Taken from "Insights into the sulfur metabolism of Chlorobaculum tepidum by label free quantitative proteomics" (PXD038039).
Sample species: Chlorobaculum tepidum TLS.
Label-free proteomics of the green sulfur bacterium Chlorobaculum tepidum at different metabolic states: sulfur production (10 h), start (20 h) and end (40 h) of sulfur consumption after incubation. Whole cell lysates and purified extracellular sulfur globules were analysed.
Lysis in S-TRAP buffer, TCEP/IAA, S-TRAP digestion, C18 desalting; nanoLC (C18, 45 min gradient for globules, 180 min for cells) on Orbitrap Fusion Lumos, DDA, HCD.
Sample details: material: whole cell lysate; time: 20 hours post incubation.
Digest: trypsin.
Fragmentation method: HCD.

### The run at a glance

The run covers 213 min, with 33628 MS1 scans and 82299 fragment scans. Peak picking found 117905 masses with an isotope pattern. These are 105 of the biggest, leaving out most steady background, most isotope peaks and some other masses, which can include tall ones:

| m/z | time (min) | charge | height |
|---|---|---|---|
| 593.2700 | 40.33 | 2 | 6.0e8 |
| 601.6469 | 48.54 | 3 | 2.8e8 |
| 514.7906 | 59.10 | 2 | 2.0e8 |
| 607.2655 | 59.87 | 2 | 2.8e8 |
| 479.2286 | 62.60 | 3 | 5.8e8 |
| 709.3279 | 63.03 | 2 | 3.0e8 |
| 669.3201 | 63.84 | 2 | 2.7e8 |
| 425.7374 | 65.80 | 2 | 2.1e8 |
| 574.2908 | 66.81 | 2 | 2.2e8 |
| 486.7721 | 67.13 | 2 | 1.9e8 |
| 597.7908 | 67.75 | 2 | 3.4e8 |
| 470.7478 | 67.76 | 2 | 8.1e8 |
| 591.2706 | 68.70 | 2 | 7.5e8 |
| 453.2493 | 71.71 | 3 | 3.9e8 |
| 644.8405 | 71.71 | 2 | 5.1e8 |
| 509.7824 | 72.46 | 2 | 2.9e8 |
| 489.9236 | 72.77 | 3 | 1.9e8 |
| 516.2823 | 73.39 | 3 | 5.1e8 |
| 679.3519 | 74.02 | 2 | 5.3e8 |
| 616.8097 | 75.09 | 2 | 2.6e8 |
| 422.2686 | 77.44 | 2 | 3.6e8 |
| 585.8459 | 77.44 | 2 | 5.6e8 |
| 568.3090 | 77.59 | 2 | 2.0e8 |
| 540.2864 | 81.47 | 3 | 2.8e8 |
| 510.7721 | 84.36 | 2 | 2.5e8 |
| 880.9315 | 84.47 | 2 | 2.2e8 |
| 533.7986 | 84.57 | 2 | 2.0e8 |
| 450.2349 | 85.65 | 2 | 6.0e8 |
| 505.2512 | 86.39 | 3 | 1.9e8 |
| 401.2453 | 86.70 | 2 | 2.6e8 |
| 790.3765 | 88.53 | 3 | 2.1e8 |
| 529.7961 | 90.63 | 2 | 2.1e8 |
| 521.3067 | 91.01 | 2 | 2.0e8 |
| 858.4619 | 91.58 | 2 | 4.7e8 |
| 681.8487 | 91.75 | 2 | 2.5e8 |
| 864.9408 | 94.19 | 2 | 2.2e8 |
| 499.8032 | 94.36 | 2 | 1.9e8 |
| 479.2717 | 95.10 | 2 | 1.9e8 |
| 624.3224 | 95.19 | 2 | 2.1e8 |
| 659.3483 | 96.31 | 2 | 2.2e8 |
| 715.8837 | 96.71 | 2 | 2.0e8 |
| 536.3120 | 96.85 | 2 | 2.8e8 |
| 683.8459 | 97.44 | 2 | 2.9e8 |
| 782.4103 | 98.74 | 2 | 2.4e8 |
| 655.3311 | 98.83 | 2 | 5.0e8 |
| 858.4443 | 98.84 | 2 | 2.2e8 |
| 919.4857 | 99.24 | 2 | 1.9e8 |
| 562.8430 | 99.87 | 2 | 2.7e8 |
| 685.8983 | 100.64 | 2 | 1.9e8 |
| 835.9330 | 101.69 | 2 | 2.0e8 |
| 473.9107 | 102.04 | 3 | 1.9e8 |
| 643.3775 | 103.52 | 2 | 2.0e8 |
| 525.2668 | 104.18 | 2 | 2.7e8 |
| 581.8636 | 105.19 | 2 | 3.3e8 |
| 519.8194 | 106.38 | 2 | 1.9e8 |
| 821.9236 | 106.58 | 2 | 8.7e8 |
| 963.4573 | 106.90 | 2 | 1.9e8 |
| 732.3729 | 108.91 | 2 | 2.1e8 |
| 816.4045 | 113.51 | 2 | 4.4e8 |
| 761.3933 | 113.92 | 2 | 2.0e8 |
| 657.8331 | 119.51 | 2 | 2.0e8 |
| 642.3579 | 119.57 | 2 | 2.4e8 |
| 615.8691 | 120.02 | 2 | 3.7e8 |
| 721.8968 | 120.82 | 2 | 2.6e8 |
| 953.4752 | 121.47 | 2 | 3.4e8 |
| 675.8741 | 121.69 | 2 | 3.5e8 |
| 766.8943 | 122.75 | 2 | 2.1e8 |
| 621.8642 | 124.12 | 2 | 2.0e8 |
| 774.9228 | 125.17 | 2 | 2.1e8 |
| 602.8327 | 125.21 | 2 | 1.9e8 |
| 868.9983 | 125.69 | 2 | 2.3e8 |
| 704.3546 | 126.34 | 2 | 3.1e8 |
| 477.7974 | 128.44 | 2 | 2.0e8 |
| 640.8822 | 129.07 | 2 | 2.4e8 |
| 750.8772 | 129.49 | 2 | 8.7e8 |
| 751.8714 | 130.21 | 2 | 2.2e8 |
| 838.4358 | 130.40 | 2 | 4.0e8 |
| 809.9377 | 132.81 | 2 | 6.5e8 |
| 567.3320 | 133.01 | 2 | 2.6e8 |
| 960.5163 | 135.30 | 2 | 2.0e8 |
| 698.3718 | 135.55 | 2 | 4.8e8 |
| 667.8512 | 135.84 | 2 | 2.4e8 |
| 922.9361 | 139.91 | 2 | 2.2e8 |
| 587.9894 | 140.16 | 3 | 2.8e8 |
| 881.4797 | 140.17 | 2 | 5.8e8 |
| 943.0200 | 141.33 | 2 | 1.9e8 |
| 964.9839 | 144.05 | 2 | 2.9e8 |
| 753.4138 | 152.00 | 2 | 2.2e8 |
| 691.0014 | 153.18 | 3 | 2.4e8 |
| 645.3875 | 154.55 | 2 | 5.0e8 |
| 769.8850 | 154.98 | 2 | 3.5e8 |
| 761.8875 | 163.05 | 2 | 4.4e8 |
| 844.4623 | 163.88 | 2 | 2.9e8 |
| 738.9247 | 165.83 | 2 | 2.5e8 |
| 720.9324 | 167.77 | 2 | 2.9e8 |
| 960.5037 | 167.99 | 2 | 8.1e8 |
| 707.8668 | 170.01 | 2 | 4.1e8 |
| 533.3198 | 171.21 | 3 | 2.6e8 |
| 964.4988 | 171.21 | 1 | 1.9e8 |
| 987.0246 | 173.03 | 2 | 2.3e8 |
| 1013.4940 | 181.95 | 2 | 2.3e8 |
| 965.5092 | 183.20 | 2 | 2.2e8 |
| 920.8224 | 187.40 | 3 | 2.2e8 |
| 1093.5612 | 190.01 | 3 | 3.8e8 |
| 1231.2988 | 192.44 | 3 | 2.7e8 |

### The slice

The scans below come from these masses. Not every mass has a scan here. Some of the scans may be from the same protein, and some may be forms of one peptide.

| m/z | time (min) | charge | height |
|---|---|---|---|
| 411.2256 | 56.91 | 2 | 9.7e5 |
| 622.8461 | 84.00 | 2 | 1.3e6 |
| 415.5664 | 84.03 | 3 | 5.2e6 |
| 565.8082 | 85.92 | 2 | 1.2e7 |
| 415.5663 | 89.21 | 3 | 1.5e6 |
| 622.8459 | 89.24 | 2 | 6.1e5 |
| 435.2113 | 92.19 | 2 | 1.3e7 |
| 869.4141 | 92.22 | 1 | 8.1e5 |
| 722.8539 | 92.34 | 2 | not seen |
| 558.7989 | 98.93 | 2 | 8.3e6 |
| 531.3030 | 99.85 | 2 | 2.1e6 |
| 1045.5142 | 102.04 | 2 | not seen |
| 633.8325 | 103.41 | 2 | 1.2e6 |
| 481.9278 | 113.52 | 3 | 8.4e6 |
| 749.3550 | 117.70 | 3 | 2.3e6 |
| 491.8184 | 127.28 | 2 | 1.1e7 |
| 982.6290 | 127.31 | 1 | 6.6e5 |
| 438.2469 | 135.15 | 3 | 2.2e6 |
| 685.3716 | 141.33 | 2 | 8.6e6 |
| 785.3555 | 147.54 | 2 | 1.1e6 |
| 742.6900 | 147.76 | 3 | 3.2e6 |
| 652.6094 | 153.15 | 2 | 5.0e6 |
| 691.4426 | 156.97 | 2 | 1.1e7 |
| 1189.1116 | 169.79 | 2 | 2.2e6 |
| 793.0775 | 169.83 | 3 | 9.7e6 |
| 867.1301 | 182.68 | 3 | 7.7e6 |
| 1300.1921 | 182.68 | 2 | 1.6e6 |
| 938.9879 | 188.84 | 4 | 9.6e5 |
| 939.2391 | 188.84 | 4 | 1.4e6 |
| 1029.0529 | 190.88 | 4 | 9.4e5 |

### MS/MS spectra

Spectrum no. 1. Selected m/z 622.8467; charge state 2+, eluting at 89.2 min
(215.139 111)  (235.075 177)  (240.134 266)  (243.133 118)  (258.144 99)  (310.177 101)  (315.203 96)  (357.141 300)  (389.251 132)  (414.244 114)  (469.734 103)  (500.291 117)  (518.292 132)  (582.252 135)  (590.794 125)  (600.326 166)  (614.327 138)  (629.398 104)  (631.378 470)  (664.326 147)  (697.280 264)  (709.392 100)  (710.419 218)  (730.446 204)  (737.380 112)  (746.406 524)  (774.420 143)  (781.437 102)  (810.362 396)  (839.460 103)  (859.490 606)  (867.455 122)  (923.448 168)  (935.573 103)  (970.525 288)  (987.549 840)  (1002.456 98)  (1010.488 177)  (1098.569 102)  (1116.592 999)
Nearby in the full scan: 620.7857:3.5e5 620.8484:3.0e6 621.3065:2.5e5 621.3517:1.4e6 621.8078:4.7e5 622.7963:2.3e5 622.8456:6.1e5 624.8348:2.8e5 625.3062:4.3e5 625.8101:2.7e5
Peak annotations: int(TL) 215.14 | b2-H2O+ 240.13 | int(LE) 243.13 | b2+ 258.14 | y3+ 389.25 | y4+ 518.29 | parent-NH3++ 614.33 | y5+ 631.38 | b6-H2O+ 709.39 | y6+ 746.41 | y7+ 859.49 | y8-NH3+ 970.53 | y8+ 987.55 | y9+ 1116.59
Call: KEQLDLETLR [secure, 99%]

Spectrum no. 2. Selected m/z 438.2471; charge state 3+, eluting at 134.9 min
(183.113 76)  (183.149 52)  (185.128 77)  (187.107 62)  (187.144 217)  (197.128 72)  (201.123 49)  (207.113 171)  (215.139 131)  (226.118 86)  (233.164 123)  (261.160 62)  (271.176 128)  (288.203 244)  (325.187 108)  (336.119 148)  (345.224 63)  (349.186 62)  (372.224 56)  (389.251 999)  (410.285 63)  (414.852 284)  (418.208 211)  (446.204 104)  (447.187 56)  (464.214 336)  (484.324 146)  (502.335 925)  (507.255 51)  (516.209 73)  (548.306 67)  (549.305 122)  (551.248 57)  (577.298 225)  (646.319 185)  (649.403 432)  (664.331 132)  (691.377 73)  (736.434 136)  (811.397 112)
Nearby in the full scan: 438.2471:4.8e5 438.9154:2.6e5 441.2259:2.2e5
Peak annotations: int(IS-H2O) 183.11 | int(LT-CO) 187.14 | int(LT-H2O) 197.13 | int(IS) 201.12 | int(LT) 215.14 | int(FL-CO) 233.16 | int(FL) 261.16 | y2-NH3+ 271.18 | y2+ 288.20 | int(YGD) 336.12 | b3+ 349.19 | y3-NH3+ 372.22 | y3+ 389.25 | b4-H2O+ 446.20 | b4-NH3+ 447.19 | b4+ 464.21 | y4-H2O+ 484.32 | y4+ 502.34 | a5+ 549.31 | b5+ 577.30 | b6-H2O+ 646.32 | y5+ 649.40 | b6+ 664.33 | y6+ 736.43 | b7+ 811.40
Call: KYGDISFLTLR [secure, 99%]

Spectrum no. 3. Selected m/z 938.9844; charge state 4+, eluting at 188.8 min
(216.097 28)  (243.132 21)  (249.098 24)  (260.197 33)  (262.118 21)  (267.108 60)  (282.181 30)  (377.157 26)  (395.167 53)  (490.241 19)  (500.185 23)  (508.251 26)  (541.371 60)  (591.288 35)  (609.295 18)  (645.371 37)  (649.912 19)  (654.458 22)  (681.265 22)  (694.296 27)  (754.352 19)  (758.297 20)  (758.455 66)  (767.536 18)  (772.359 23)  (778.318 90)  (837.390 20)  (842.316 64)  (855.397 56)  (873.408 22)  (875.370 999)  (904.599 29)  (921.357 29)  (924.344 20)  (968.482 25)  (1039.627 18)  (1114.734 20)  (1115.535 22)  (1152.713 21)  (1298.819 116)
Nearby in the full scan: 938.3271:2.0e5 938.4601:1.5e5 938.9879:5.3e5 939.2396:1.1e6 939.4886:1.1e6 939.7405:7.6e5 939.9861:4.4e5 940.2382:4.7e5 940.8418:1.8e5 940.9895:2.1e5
Peak annotations: b2-H2O+ 249.10 | y2+ 260.20 | b2+ 267.11 | int(LPA) 282.18 | b3-H2O+ 377.16 | b3+ 395.17 | b4-H2O+ 490.24 | b4+ 508.25 | y5+ 541.37 | b5-H2O+ 591.29 | b5+ 609.30 | int(PSPLHL) 645.37 | y12++ 649.91 | y6+ 654.46 | b6-H2O+ 754.35 | y7+ 767.54 | b6+ 772.36 | b7-H2O+ 855.40 | b7+ 873.41 | y8+ 904.60 | b8-H2O+ 968.48 | y10+ 1114.73 | b9+ 1115.54 | y12+ 1298.82
Call: EHQLTYTLEGGNSFTFNTWDLPSPLHLLPAIIK [probable, 90%]

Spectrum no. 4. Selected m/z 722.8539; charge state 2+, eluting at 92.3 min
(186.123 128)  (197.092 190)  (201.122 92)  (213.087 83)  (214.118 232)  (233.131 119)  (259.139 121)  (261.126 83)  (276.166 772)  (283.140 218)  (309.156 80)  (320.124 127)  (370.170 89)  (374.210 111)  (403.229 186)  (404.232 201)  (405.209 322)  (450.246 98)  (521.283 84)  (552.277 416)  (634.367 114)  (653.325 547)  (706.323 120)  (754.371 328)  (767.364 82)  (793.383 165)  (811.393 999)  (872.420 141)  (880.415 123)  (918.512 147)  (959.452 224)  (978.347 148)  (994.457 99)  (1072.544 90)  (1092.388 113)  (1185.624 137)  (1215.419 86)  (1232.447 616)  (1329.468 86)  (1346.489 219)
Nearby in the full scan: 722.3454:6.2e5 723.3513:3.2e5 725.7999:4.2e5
Peak annotations: none
Call: no reliable match

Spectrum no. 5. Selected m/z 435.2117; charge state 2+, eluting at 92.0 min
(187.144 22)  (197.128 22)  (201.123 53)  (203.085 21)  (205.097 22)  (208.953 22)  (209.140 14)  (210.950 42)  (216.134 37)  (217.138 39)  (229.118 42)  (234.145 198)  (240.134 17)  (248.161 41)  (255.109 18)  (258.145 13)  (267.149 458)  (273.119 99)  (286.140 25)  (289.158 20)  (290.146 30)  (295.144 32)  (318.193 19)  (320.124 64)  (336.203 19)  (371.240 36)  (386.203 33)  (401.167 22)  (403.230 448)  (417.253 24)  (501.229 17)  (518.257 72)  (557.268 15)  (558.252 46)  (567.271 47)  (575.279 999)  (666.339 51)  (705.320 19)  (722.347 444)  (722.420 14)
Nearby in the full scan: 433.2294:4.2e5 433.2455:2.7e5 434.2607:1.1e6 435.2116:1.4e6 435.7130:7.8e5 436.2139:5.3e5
Peak annotations: int(DL-CO) 201.12 | int(FG) 205.10 | int(DL) 229.12 | a2+ 267.15 | y2-NH3+ 273.12 | int(GDL) 286.14 | y2+ 290.15 | b2+ 295.14 | int(FGD) 320.12 | y3-NH3+ 386.20 | int(GDLD) 401.17 | y3+ 403.23 | y4-NH3+ 501.23 | y4+ 518.26 | y5-H2O+ 557.27 | y5-NH3+ 558.25 | y5+ 575.28 | y6-NH3+ 705.32 | y6+ 722.35
Call: FFGDLDR [secure, 99%]

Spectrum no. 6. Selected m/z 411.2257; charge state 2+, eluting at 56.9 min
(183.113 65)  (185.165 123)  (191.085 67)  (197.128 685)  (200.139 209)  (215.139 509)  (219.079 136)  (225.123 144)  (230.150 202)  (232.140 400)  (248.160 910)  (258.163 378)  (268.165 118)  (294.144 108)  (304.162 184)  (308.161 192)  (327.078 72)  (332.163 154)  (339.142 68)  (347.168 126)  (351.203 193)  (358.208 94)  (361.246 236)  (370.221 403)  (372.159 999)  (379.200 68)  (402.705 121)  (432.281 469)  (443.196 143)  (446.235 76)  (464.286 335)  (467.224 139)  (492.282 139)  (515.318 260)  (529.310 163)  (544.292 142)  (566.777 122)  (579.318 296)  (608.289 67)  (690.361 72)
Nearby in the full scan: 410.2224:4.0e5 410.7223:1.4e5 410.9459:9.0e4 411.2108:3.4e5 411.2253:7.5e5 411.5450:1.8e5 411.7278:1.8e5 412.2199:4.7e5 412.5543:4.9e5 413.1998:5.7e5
Peak annotations: int(M[+15.9949]A-CO) 191.09 | a2+ 215.14 | int(M[+15.9949]A) 219.08 | b2-H2O+ 225.12 | y2-H2O+ 230.15 | y2+ 248.16 | int(LM[+15.9949]A) 332.16 | y3+ 361.25 | b3-H2O+ 372.16 | parent-NH3++ 402.71 | y4+ 432.28 | b4-H2O+ 443.20 | y5-CH4SO+ 515.32 | y5+ 579.32
Call: ELM[+15.9949]ALTK [secure, 99%]

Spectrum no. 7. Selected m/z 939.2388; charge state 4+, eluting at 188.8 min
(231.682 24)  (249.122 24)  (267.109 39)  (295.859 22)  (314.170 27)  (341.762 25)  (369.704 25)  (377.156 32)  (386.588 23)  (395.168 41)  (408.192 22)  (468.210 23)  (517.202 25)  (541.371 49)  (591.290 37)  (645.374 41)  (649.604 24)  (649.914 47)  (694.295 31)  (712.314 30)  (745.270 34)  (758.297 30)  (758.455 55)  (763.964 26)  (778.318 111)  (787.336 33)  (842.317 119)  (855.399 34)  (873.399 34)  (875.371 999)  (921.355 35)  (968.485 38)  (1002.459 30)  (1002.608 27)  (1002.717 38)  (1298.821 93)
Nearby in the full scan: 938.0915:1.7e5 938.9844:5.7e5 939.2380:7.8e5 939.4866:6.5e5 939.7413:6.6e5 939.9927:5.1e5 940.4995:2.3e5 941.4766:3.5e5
Peak annotations: b2+ 267.11 | b3-H2O+ 377.16 | b3+ 395.17 | int(NTWD) 517.20 | y5+ 541.37 | b5-H2O+ 591.29 | int(PSPLHL) 645.37 | y12++ 649.91 | y14++ 763.96 | b7-H2O+ 855.40 | b8-H2O+ 968.49 | y12+ 1298.82
Call: EHQLTYTLEGGNSFTFNTWDLPSPLHLLPAIIK as its M+1 isotope [uncertain, 55%]

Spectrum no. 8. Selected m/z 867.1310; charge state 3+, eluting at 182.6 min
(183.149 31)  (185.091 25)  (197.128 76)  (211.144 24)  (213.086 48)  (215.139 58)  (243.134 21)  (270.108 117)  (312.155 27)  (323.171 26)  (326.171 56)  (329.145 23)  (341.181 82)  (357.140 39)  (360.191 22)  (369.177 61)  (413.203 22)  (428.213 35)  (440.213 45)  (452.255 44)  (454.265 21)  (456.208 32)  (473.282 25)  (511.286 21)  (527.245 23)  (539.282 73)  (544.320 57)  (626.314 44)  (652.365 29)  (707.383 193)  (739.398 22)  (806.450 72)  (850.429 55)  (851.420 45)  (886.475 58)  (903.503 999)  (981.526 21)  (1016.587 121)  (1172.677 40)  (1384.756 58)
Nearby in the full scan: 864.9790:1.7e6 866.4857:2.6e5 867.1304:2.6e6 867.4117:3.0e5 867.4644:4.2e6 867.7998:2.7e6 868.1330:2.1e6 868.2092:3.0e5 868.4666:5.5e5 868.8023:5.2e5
Peak annotations: int(PI-CO) 183.15 | int(SP) 185.09 | int(PV) 197.13 | int(PI) 211.14 | int(PD) 213.09 | a2+ 215.14 | b2+ 243.13 | int(PDG) 270.11 | b3-H2O+ 312.16 | int(PID) 326.17 | int(DNV) 329.15 | int(SPDG) 357.14 | int(PVY) 360.19 | int(PDGV) 369.18 | int(SPID) 413.20 | int(PIDN) 440.21 | y8++ 452.26 | y4+ 473.28 | int(PIDNV) 539.28 | y5+ 544.32 | int(PIDNVL) 652.37 | y6+ 707.38 | y7+ 806.45 | b8-H2O+ 850.43 | b8-NH3+ 851.42 | y8-NH3+ 886.48 | y8+ 903.50 | b9+ 981.53 | y9+ 1016.59 | y11+ 1172.68 | y13+ 1384.76
Call: EISPIDNVLFSPDGVIPVYANLAR [probable, 90%]

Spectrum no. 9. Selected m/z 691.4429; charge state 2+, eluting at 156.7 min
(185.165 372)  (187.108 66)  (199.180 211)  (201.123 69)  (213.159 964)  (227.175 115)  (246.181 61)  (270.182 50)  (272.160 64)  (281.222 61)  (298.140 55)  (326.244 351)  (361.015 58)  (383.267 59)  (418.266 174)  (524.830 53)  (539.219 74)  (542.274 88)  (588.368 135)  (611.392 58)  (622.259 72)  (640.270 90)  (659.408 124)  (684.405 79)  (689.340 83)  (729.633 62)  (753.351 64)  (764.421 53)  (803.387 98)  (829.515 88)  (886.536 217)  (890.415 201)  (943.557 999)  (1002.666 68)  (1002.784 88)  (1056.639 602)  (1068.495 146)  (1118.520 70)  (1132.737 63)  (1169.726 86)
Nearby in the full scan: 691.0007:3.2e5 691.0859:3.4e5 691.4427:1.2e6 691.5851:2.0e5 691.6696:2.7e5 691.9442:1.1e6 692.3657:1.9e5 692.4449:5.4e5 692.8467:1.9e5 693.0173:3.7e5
Peak annotations: a2+ 185.17 | int(LI-CO) 199.18 | b2+ 213.16 | int(LI) 227.18 | y2+ 246.18 | int(GLT) 272.16 | b3+ 326.24 | y4+ 418.27 | y6+ 588.37 | y7+ 659.41 | y9+ 829.52 | y10+ 886.54 | y11+ 943.56 | y12+ 1056.64 | y13+ 1169.73
Call: VLIIGGGLAGLTAVK [secure, 99%]
Probable co-eluting peptide: HGNTETISLDISNFYFGR/3 at m/z 691.00, with b5+ 539.22 | y4+ 542.27 | b6+ 640.27 | y5+ 689.34 | b7+ 753.35 | y6+ 803.39 | y7+ 890.42 | b10+ 1068.50 | y9+ 1118.52

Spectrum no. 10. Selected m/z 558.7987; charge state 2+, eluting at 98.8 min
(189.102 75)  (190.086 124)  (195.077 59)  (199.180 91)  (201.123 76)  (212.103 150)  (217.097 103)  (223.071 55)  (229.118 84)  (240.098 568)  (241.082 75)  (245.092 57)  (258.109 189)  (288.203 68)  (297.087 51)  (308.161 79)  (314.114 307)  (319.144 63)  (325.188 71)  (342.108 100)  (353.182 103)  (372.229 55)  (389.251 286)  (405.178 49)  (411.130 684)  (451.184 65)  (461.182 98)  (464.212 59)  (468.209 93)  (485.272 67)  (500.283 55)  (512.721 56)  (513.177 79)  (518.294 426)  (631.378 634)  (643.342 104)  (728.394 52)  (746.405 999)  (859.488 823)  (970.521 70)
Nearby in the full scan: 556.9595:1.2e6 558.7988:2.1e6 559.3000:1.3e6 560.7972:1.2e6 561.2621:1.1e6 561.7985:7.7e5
Compared with scan 1, the neutral mass is about 128.10 Da lighter. Shared peaks include scan 1's y3+, y4+, y5+, y6+ and y7+.
Peak annotations: int(LD-CO) 201.12 | int(LD) 229.12 | b2-H2O+ 240.10 | b2-NH3+ 241.08 | b2+ 258.11 | y2+ 288.20 | b3-H2O+ 353.18 | y3+ 389.25 | b4-H2O+ 468.21 | y8-H2O++ 485.27 | y4-H2O+ 500.28 | y4+ 518.29 | y5+ 631.38 | y6-H2O+ 728.39 | y6+ 746.41 | y7+ 859.49 | y8-NH3+ 970.52
Call: EQLDLETLR [secure, 99%]

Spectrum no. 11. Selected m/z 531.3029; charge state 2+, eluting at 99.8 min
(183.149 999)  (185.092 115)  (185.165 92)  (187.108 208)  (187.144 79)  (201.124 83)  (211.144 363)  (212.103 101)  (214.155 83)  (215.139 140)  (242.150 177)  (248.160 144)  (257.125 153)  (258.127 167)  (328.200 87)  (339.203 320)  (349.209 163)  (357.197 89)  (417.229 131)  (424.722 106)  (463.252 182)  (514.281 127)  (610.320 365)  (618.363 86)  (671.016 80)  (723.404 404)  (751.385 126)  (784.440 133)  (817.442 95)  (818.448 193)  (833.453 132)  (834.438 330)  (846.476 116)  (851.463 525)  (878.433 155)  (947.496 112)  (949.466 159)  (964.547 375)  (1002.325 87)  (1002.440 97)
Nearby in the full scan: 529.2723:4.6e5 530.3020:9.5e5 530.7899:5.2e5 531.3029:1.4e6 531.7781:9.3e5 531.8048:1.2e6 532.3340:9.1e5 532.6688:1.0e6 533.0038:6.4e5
Peak annotations: a2+ 183.15 | b2+ 211.14 | int(LQ-CO) 214.16 | int(LQ) 242.15 | y2+ 248.16 | b3+ 339.20 | y3+ 349.21 | y7-H2O++ 417.23 | y4+ 463.25 | y5+ 610.32 | y6+ 723.40 | y7-H2O+ 833.45 | y7-NH3+ 834.44 | y7+ 851.46 | y8+ 964.55
Call: PLQIFNTTK [secure, 99%]

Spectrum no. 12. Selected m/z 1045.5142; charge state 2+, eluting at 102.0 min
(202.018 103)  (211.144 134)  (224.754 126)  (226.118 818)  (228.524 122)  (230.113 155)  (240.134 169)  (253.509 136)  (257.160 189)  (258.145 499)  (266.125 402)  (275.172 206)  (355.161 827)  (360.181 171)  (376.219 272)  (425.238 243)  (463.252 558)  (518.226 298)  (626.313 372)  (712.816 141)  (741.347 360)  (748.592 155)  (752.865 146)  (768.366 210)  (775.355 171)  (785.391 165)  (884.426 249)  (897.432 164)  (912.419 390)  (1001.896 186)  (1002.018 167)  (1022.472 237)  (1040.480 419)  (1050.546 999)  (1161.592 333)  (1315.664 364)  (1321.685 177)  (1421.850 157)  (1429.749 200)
Peak annotations: int(PL) 211.14 | int(PQ) 226.12 | int(TQ) 230.11 | y2-H2O+ 257.16 | y2-NH3+ 258.15 | int(HQ) 266.13 | y2+ 275.17 | int(PQE) 355.16 | y3+ 376.22 | int(PLVD) 425.24 | y4+ 463.25 | int(PQEY) 518.23 | y5+ 626.31 | y6+ 741.35 | int(PQEYLH) 768.37 | b7+ 775.36 | a8+ 884.43 | b8+ 912.42 | b9-H2O+ 1022.47 | b9+ 1040.48 | y9+ 1050.55 | y11+ 1315.66
Call: GSPQEYLHQPLVDYSTQK [probable, 90%]

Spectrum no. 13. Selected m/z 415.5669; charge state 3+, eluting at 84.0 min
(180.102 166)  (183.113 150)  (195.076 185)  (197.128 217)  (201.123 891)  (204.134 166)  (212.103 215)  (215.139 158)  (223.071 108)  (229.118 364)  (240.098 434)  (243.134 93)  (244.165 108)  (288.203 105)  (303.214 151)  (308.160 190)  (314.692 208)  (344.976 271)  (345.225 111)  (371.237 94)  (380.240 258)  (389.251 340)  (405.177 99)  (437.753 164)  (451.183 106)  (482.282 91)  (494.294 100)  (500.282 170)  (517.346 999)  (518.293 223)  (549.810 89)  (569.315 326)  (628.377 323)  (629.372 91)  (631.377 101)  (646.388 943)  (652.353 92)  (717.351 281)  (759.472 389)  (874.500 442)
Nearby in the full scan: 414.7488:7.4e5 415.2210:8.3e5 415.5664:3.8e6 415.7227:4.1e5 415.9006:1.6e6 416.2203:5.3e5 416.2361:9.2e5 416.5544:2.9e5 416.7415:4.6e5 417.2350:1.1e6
Against scan 10, this peptide measures about 128.10 Da heavier. Moved by the same mass: that scan's y3+ to 517.35 (y4+ here), y4+ to 646.39 (y5+ here), y5+ to 759.47 (y6+ here), y6+ to 874.50 (y7+ here).
Peak annotations: int(TL-H2O) 197.13 | int(LD-CO) 201.12 | int(TL) 215.14 | int(LD) 229.12 | b2-H2O+ 240.10 | int(LE) 243.13 | y2+ 303.21 | y5-H2O++ 314.69 | y6-H2O++ 371.24 | y6++ 380.24 | y7++ 437.75 | y8++ 494.29 | int(ETLR) 500.28 | y4+ 517.35 | y9-NH3++ 549.81 | y5-H2O+ 628.38 | y5+ 646.39 | y6+ 759.47 | y7+ 874.50
Call: EQLDLETLRK [secure, 99%]

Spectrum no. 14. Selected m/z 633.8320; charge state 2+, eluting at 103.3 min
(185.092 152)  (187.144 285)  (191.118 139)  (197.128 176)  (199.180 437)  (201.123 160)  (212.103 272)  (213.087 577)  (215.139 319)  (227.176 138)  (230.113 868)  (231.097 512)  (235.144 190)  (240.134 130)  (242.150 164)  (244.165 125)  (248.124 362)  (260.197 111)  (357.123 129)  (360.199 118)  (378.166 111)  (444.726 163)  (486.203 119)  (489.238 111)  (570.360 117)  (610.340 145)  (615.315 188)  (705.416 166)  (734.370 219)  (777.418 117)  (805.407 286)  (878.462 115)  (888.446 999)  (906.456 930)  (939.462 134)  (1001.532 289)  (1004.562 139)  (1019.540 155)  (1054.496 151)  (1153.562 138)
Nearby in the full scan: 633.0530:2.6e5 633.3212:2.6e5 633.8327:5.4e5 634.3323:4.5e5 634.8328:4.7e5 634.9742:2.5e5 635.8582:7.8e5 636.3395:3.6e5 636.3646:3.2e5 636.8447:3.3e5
Peak annotations: int(TI-CO) 187.14 | int(TI-H2O) 197.13 | int(TI) 215.14 | y2-H2O+ 230.11 | y2-NH3+ 231.10 | int(IQ) 242.15 | y2+ 248.12 | b8-H2O++ 444.73 | b5-H2O+ 615.32 | b6+ 734.37 | a7+ 777.42 | b7+ 805.41 | a8+ 878.46 | b8-H2O+ 888.45 | b8+ 906.46 | b9-H2O+ 1001.53 | b9+ 1019.54
Call: KLFDETATIQT [probable, 90%]

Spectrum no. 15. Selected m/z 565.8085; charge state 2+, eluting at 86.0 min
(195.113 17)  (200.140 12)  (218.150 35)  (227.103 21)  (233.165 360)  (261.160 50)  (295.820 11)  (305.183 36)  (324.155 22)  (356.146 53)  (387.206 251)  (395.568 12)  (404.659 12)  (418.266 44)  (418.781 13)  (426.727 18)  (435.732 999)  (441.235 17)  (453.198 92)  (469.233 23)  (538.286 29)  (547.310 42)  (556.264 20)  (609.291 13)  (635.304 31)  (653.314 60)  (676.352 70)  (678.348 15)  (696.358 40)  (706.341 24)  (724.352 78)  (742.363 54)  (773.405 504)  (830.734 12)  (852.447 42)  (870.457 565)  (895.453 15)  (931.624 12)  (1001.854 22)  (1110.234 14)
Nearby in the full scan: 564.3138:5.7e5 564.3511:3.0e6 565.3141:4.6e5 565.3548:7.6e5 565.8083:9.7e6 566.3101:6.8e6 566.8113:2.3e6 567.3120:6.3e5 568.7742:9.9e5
Peak annotations: int(PP) 195.11 | y2-H2O+ 200.14 | y2+ 218.15 | int(PE) 227.10 | a2+ 233.17 | b2+ 261.16 | y3+ 305.18 | int(PPE) 324.16 | int(PEE) 356.15 | y7++ 387.21 | y4+ 418.27 | y8-H2O++ 426.73 | y8++ 435.73 | int(PPEE) 453.20 | int(PEEI) 469.23 | y5+ 547.31 | int(PEEIS) 556.26 | int(PPEEIS) 653.31 | y6+ 676.35 | y7+ 773.41 | y8-H2O+ 852.45 | y8+ 870.46 | b8-H2O+ 895.45
Call: FIPPEEISAK [secure, 99%]

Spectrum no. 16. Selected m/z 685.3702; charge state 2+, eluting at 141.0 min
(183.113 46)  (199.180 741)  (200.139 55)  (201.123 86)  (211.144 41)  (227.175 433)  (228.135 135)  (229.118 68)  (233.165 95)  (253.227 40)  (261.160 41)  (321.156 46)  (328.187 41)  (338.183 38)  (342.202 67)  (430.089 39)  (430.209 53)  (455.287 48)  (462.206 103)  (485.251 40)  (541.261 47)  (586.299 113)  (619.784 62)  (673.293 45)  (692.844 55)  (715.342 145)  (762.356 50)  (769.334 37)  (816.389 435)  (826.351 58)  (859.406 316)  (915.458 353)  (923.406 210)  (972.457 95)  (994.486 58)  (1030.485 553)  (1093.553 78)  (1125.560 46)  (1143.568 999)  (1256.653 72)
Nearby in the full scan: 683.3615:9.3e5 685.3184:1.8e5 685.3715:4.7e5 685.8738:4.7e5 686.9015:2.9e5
Peak annotations: int(VT-H2O) 183.11 | a2+ 199.18 | int(VT) 201.12 | b2+ 227.18 | int(LD) 229.12 | y2-NH3+ 321.16 | int(LDV) 328.19 | y2+ 338.18 | int(ILD) 342.20 | b4+ 455.29 | y3+ 485.25 | y4+ 586.30 | y5+ 715.34 | y6+ 816.39 | y7+ 915.46 | y8+ 1030.49 | y9-H2O+ 1125.56 | y9+ 1143.57 | y10+ 1256.65
Call: IILDVTETFYR [secure, 99%]

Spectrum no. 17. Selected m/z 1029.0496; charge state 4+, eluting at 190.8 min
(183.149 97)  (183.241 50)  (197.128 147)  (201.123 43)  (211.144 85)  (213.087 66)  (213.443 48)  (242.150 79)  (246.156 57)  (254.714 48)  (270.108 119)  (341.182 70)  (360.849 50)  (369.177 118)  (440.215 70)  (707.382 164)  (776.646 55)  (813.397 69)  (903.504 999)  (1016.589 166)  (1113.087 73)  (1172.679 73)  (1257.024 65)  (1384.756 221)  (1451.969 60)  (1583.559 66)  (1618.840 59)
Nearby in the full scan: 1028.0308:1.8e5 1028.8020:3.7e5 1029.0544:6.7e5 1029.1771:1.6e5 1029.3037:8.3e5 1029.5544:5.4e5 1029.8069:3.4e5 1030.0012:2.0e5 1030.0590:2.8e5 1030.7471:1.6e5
Peak annotations: int(PI-CO) 183.15 | int(VP) 197.13 | int(IS) 201.12 | int(PI) 211.14 | int(PD) 213.09 | int(QL) 242.15 | y2+ 246.16 | int(PDG) 270.11 | int(PDGV) 369.18 | int(PIDN) 440.22 | y6+ 707.38 | y8+ 903.50 | y9+ 1016.59 | y11+ 1172.68 | y13+ 1384.76
Call: GVPVISVQLWYDREISPIDNVLFSPDGVIPVYANLAR as its M+1 isotope [outside chance, 30%]; else GVPVISVQLWYDREISPIDN[+0.9840]VLFSPDGVIPVYANLAR [outside chance, 20%]; else GVPVISVQ[+0.9840]LWYDREISPIDNVLFSPDGVIPVYANLAR [outside chance, 5%]

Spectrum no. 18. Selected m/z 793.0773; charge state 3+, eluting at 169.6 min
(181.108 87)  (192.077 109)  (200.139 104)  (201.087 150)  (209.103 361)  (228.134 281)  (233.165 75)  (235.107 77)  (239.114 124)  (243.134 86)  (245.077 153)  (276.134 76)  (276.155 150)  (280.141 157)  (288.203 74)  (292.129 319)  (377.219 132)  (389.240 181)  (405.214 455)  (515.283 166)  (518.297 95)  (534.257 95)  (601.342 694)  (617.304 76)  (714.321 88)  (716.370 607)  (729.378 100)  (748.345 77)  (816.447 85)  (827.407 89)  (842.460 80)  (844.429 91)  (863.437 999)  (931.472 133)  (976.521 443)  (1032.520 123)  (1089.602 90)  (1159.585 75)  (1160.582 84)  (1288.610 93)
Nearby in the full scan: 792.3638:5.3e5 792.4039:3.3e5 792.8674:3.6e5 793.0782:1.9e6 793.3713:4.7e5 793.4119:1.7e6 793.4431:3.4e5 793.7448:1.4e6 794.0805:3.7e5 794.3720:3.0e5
Peak annotations: a3+ 200.14 | b3+ 228.13 | int(EL) 243.13 | int(DE) 245.08 | int(FQ) 276.13 | y2+ 288.20 | y5+ 601.34 | b6+ 617.30 | b7-NH3+ 714.32 | y6+ 716.37 | b8-NH3+ 827.41 | b8+ 844.43 | y7+ 863.44 | y8+ 976.52 | y9+ 1089.60 | b11+ 1159.59 | b11+ M+1 1160.58 | b12+ 1288.61
Call: GAVFQNNITVDELLFDGQQIR [secure, 99%]

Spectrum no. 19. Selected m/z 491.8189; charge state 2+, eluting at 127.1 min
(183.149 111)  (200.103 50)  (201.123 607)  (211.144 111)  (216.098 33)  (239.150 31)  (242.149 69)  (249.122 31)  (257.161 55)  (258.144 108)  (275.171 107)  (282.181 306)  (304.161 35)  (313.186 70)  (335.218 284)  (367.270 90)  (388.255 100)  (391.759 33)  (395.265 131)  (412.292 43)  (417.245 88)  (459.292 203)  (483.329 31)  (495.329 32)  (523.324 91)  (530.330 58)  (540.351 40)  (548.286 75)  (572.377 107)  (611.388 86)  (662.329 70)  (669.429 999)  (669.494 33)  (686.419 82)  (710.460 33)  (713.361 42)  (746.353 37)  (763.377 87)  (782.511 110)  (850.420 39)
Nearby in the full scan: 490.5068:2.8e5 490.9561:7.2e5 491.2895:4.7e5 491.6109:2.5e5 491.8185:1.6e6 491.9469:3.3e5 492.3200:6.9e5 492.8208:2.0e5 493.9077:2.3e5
Peak annotations: int(IP-CO) 183.15 | b2+ 201.12 | int(IP) 211.14 | int(LQ) 242.15 | y2-NH3+ 258.14 | y2+ 275.17 | int(PLA) 282.18 | int(ALQ) 313.19 | y6++ 335.22 | y3+ 388.26 | y7++ 391.76 | int(IPLA) 395.27 | y4+ 459.29 | int(PLALQ) 523.32 | y5+ 572.38 | y6+ 669.43 | y7+ 782.51
Call: SLIPLALQK [secure, 99%]
Probable co-eluting peptide: KQLIGAVTNMIER/3 at m/z 491.61, with b2+ 257.16 | y2+ 304.16 | y3+ 417.25 | b4+ 483.33 | b5+ 540.35 | y4+ 548.29 | b6+ 611.39 | y5+ 662.33 | b7+ 710.46 | y6+ 763.38

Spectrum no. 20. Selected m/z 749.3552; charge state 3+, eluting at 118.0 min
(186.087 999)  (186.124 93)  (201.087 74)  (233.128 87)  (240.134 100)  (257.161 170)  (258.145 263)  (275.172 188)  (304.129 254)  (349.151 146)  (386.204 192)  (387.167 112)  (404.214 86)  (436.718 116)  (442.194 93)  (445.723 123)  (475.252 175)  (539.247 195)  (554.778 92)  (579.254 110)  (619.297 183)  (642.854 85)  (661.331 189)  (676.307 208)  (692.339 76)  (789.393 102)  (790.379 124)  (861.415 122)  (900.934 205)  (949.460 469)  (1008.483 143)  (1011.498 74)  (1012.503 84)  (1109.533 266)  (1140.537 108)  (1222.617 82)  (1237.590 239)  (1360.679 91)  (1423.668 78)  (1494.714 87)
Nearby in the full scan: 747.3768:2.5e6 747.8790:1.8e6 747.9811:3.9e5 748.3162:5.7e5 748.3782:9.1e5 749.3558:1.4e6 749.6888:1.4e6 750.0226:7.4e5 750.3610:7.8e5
Peak annotations: b2+ 186.09 | int(AE) 201.09 | y2-H2O+ 257.16 | y2-NH3+ 258.15 | y2+ 275.17 | b3+ 349.15 | y3-H2O+ 386.20 | int(AEW) 387.17 | y3+ 404.21 | int(PTQD) 442.19 | y4+ 475.25 | int(PPTQD) 539.25 | int(PTQDH) 579.25 | y5+ 661.33 | int(PPTQDH) 676.31 | int(PTQDHL) 692.34 | y6+ 790.38 | y7+ 861.42 | y15++ 900.93 | y16++ 949.46 | y8+ 1008.48 | y9+ 1109.53 | y10+ 1222.62
Call: ANYPPTQDHLTFAEWAEQK [secure, 99%]

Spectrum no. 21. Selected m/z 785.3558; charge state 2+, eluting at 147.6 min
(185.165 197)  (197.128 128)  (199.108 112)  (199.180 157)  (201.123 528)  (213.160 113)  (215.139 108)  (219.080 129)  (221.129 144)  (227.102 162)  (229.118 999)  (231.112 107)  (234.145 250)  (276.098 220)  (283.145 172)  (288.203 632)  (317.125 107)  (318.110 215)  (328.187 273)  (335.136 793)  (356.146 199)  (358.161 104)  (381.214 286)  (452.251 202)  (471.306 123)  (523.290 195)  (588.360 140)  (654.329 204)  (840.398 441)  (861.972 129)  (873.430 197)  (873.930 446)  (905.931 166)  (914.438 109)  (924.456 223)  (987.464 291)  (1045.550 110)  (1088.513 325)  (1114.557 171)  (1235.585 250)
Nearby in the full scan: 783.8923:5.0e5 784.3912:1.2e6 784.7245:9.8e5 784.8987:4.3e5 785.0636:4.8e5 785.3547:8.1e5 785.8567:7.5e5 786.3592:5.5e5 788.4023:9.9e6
Peak annotations: y2+ 234.15 | b3-H2O+ 317.13 | b3-NH3+ 318.11 | b3+ 335.14 | y3+ 381.21 | y4+ 452.25 | y5+ 523.29 | y6+ 654.33 | y8+ 840.40 | y9+ 987.46 | y10+ 1088.51 | y11+ 1235.59
Call: NGYFTFGEMAAFSK [secure, 99%]

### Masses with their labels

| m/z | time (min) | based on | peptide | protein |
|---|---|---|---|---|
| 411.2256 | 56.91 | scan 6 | ELM[+15.9949]ALTK | Phytoene desaturase (Q8KE83) |
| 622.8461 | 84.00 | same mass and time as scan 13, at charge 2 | EQLDLETLRK | Peptidase, M16 family (Q8KC77) |
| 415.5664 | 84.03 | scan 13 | EQLDLETLRK | Peptidase, M16 family (Q8KC77) |
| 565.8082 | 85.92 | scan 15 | FIPPEEISAK | Phytoene desaturase (Q8KE83) |
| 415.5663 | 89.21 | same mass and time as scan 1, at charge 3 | KEQLDLETLR | Peptidase, M16 family (Q8KC77) |
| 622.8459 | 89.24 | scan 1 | KEQLDLETLR | Peptidase, M16 family (Q8KC77) |
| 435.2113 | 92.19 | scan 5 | FFGDLDR | Phytoene desaturase (Q8KE83) |
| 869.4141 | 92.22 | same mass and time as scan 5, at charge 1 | FFGDLDR | Phytoene desaturase (Q8KE83) |
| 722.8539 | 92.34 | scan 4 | unassigned | - |
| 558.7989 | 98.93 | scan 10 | EQLDLETLR | Peptidase, M16 family (Q8KC77) |
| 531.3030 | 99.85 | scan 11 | PLQIFNTTK | ybeY |
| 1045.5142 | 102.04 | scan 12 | GSPQEYLHQPLVDYSTQK | Phytoene desaturase (Q8KE83) |
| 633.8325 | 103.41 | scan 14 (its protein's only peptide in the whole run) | KLFDETATIQT | PAP2 superfamily protein (Q8KFG2) (rests on one peptide) |
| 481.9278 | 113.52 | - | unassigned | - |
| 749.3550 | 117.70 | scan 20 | ANYPPTQDHLTFAEWAEQK | Phytoene desaturase (Q8KE83) |
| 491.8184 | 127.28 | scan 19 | SLIPLALQK | Phytoene desaturase (Q8KE83) |
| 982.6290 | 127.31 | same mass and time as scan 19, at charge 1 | SLIPLALQK | Phytoene desaturase (Q8KE83) |
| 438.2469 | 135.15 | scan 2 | KYGDISFLTLR | Peptidase, M16 family (Q8KC77) |
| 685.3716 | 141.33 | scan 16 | IILDVTETFYR | Phytoene desaturase (Q8KE83) |
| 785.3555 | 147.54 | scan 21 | NGYFTFGEMAAFSK | Phytoene desaturase (Q8KE83) |
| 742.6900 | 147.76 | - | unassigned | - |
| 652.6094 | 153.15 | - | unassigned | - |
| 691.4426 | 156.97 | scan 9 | VLIIGGGLAGLTAVK | Phytoene desaturase (Q8KE83) |
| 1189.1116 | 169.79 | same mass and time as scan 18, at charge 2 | GAVFQNNITVDELLFDGQQIR | Phytoene desaturase (Q8KE83) |
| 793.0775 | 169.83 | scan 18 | GAVFQNNITVDELLFDGQQIR | Phytoene desaturase (Q8KE83) |
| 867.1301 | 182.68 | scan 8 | EISPIDNVLFSPDGVIPVYANLAR | Phytoene desaturase (Q8KE83) |
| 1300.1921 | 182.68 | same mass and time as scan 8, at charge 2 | EISPIDNVLFSPDGVIPVYANLAR | Phytoene desaturase (Q8KE83) |
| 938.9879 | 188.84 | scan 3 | EHQLTYTLEGGNSFTFNTWDLPSPLHLLPAIIK | Phytoene desaturase (Q8KE83) |
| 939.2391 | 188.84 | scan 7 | EHQLTYTLEGGNSFTFNTWDLPSPLHLLPAIIK as its M+1 isotope (uncertain) | Phytoene desaturase (Q8KE83), if the peptide is right |
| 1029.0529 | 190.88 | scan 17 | GVPVISVQLWYDREISPIDNVLFSPDGVIPVYANLAR as its M+1 isotope (only a guess) | Phytoene desaturase (Q8KE83), if the peptide is right |

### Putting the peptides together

- Scans 1, 2, 10 and 13: 4 peptides of Peptidase, M16 family (CT1548, Q8KC77). These scans cover residues 930-950 of its 955 residues.
- Scans 3, 5, 6, 8, 9, 12, 15, 16, 18, 19, 20 and 21: 12 peptides of Phytoene desaturase (CT0807, Q8KE83). These scans cover residues 11-25, 89-163, 183-203, 215-253, 291-297, 313-336 and 364-370 of its 465 residues. Scans 7 and 17 may belong here too.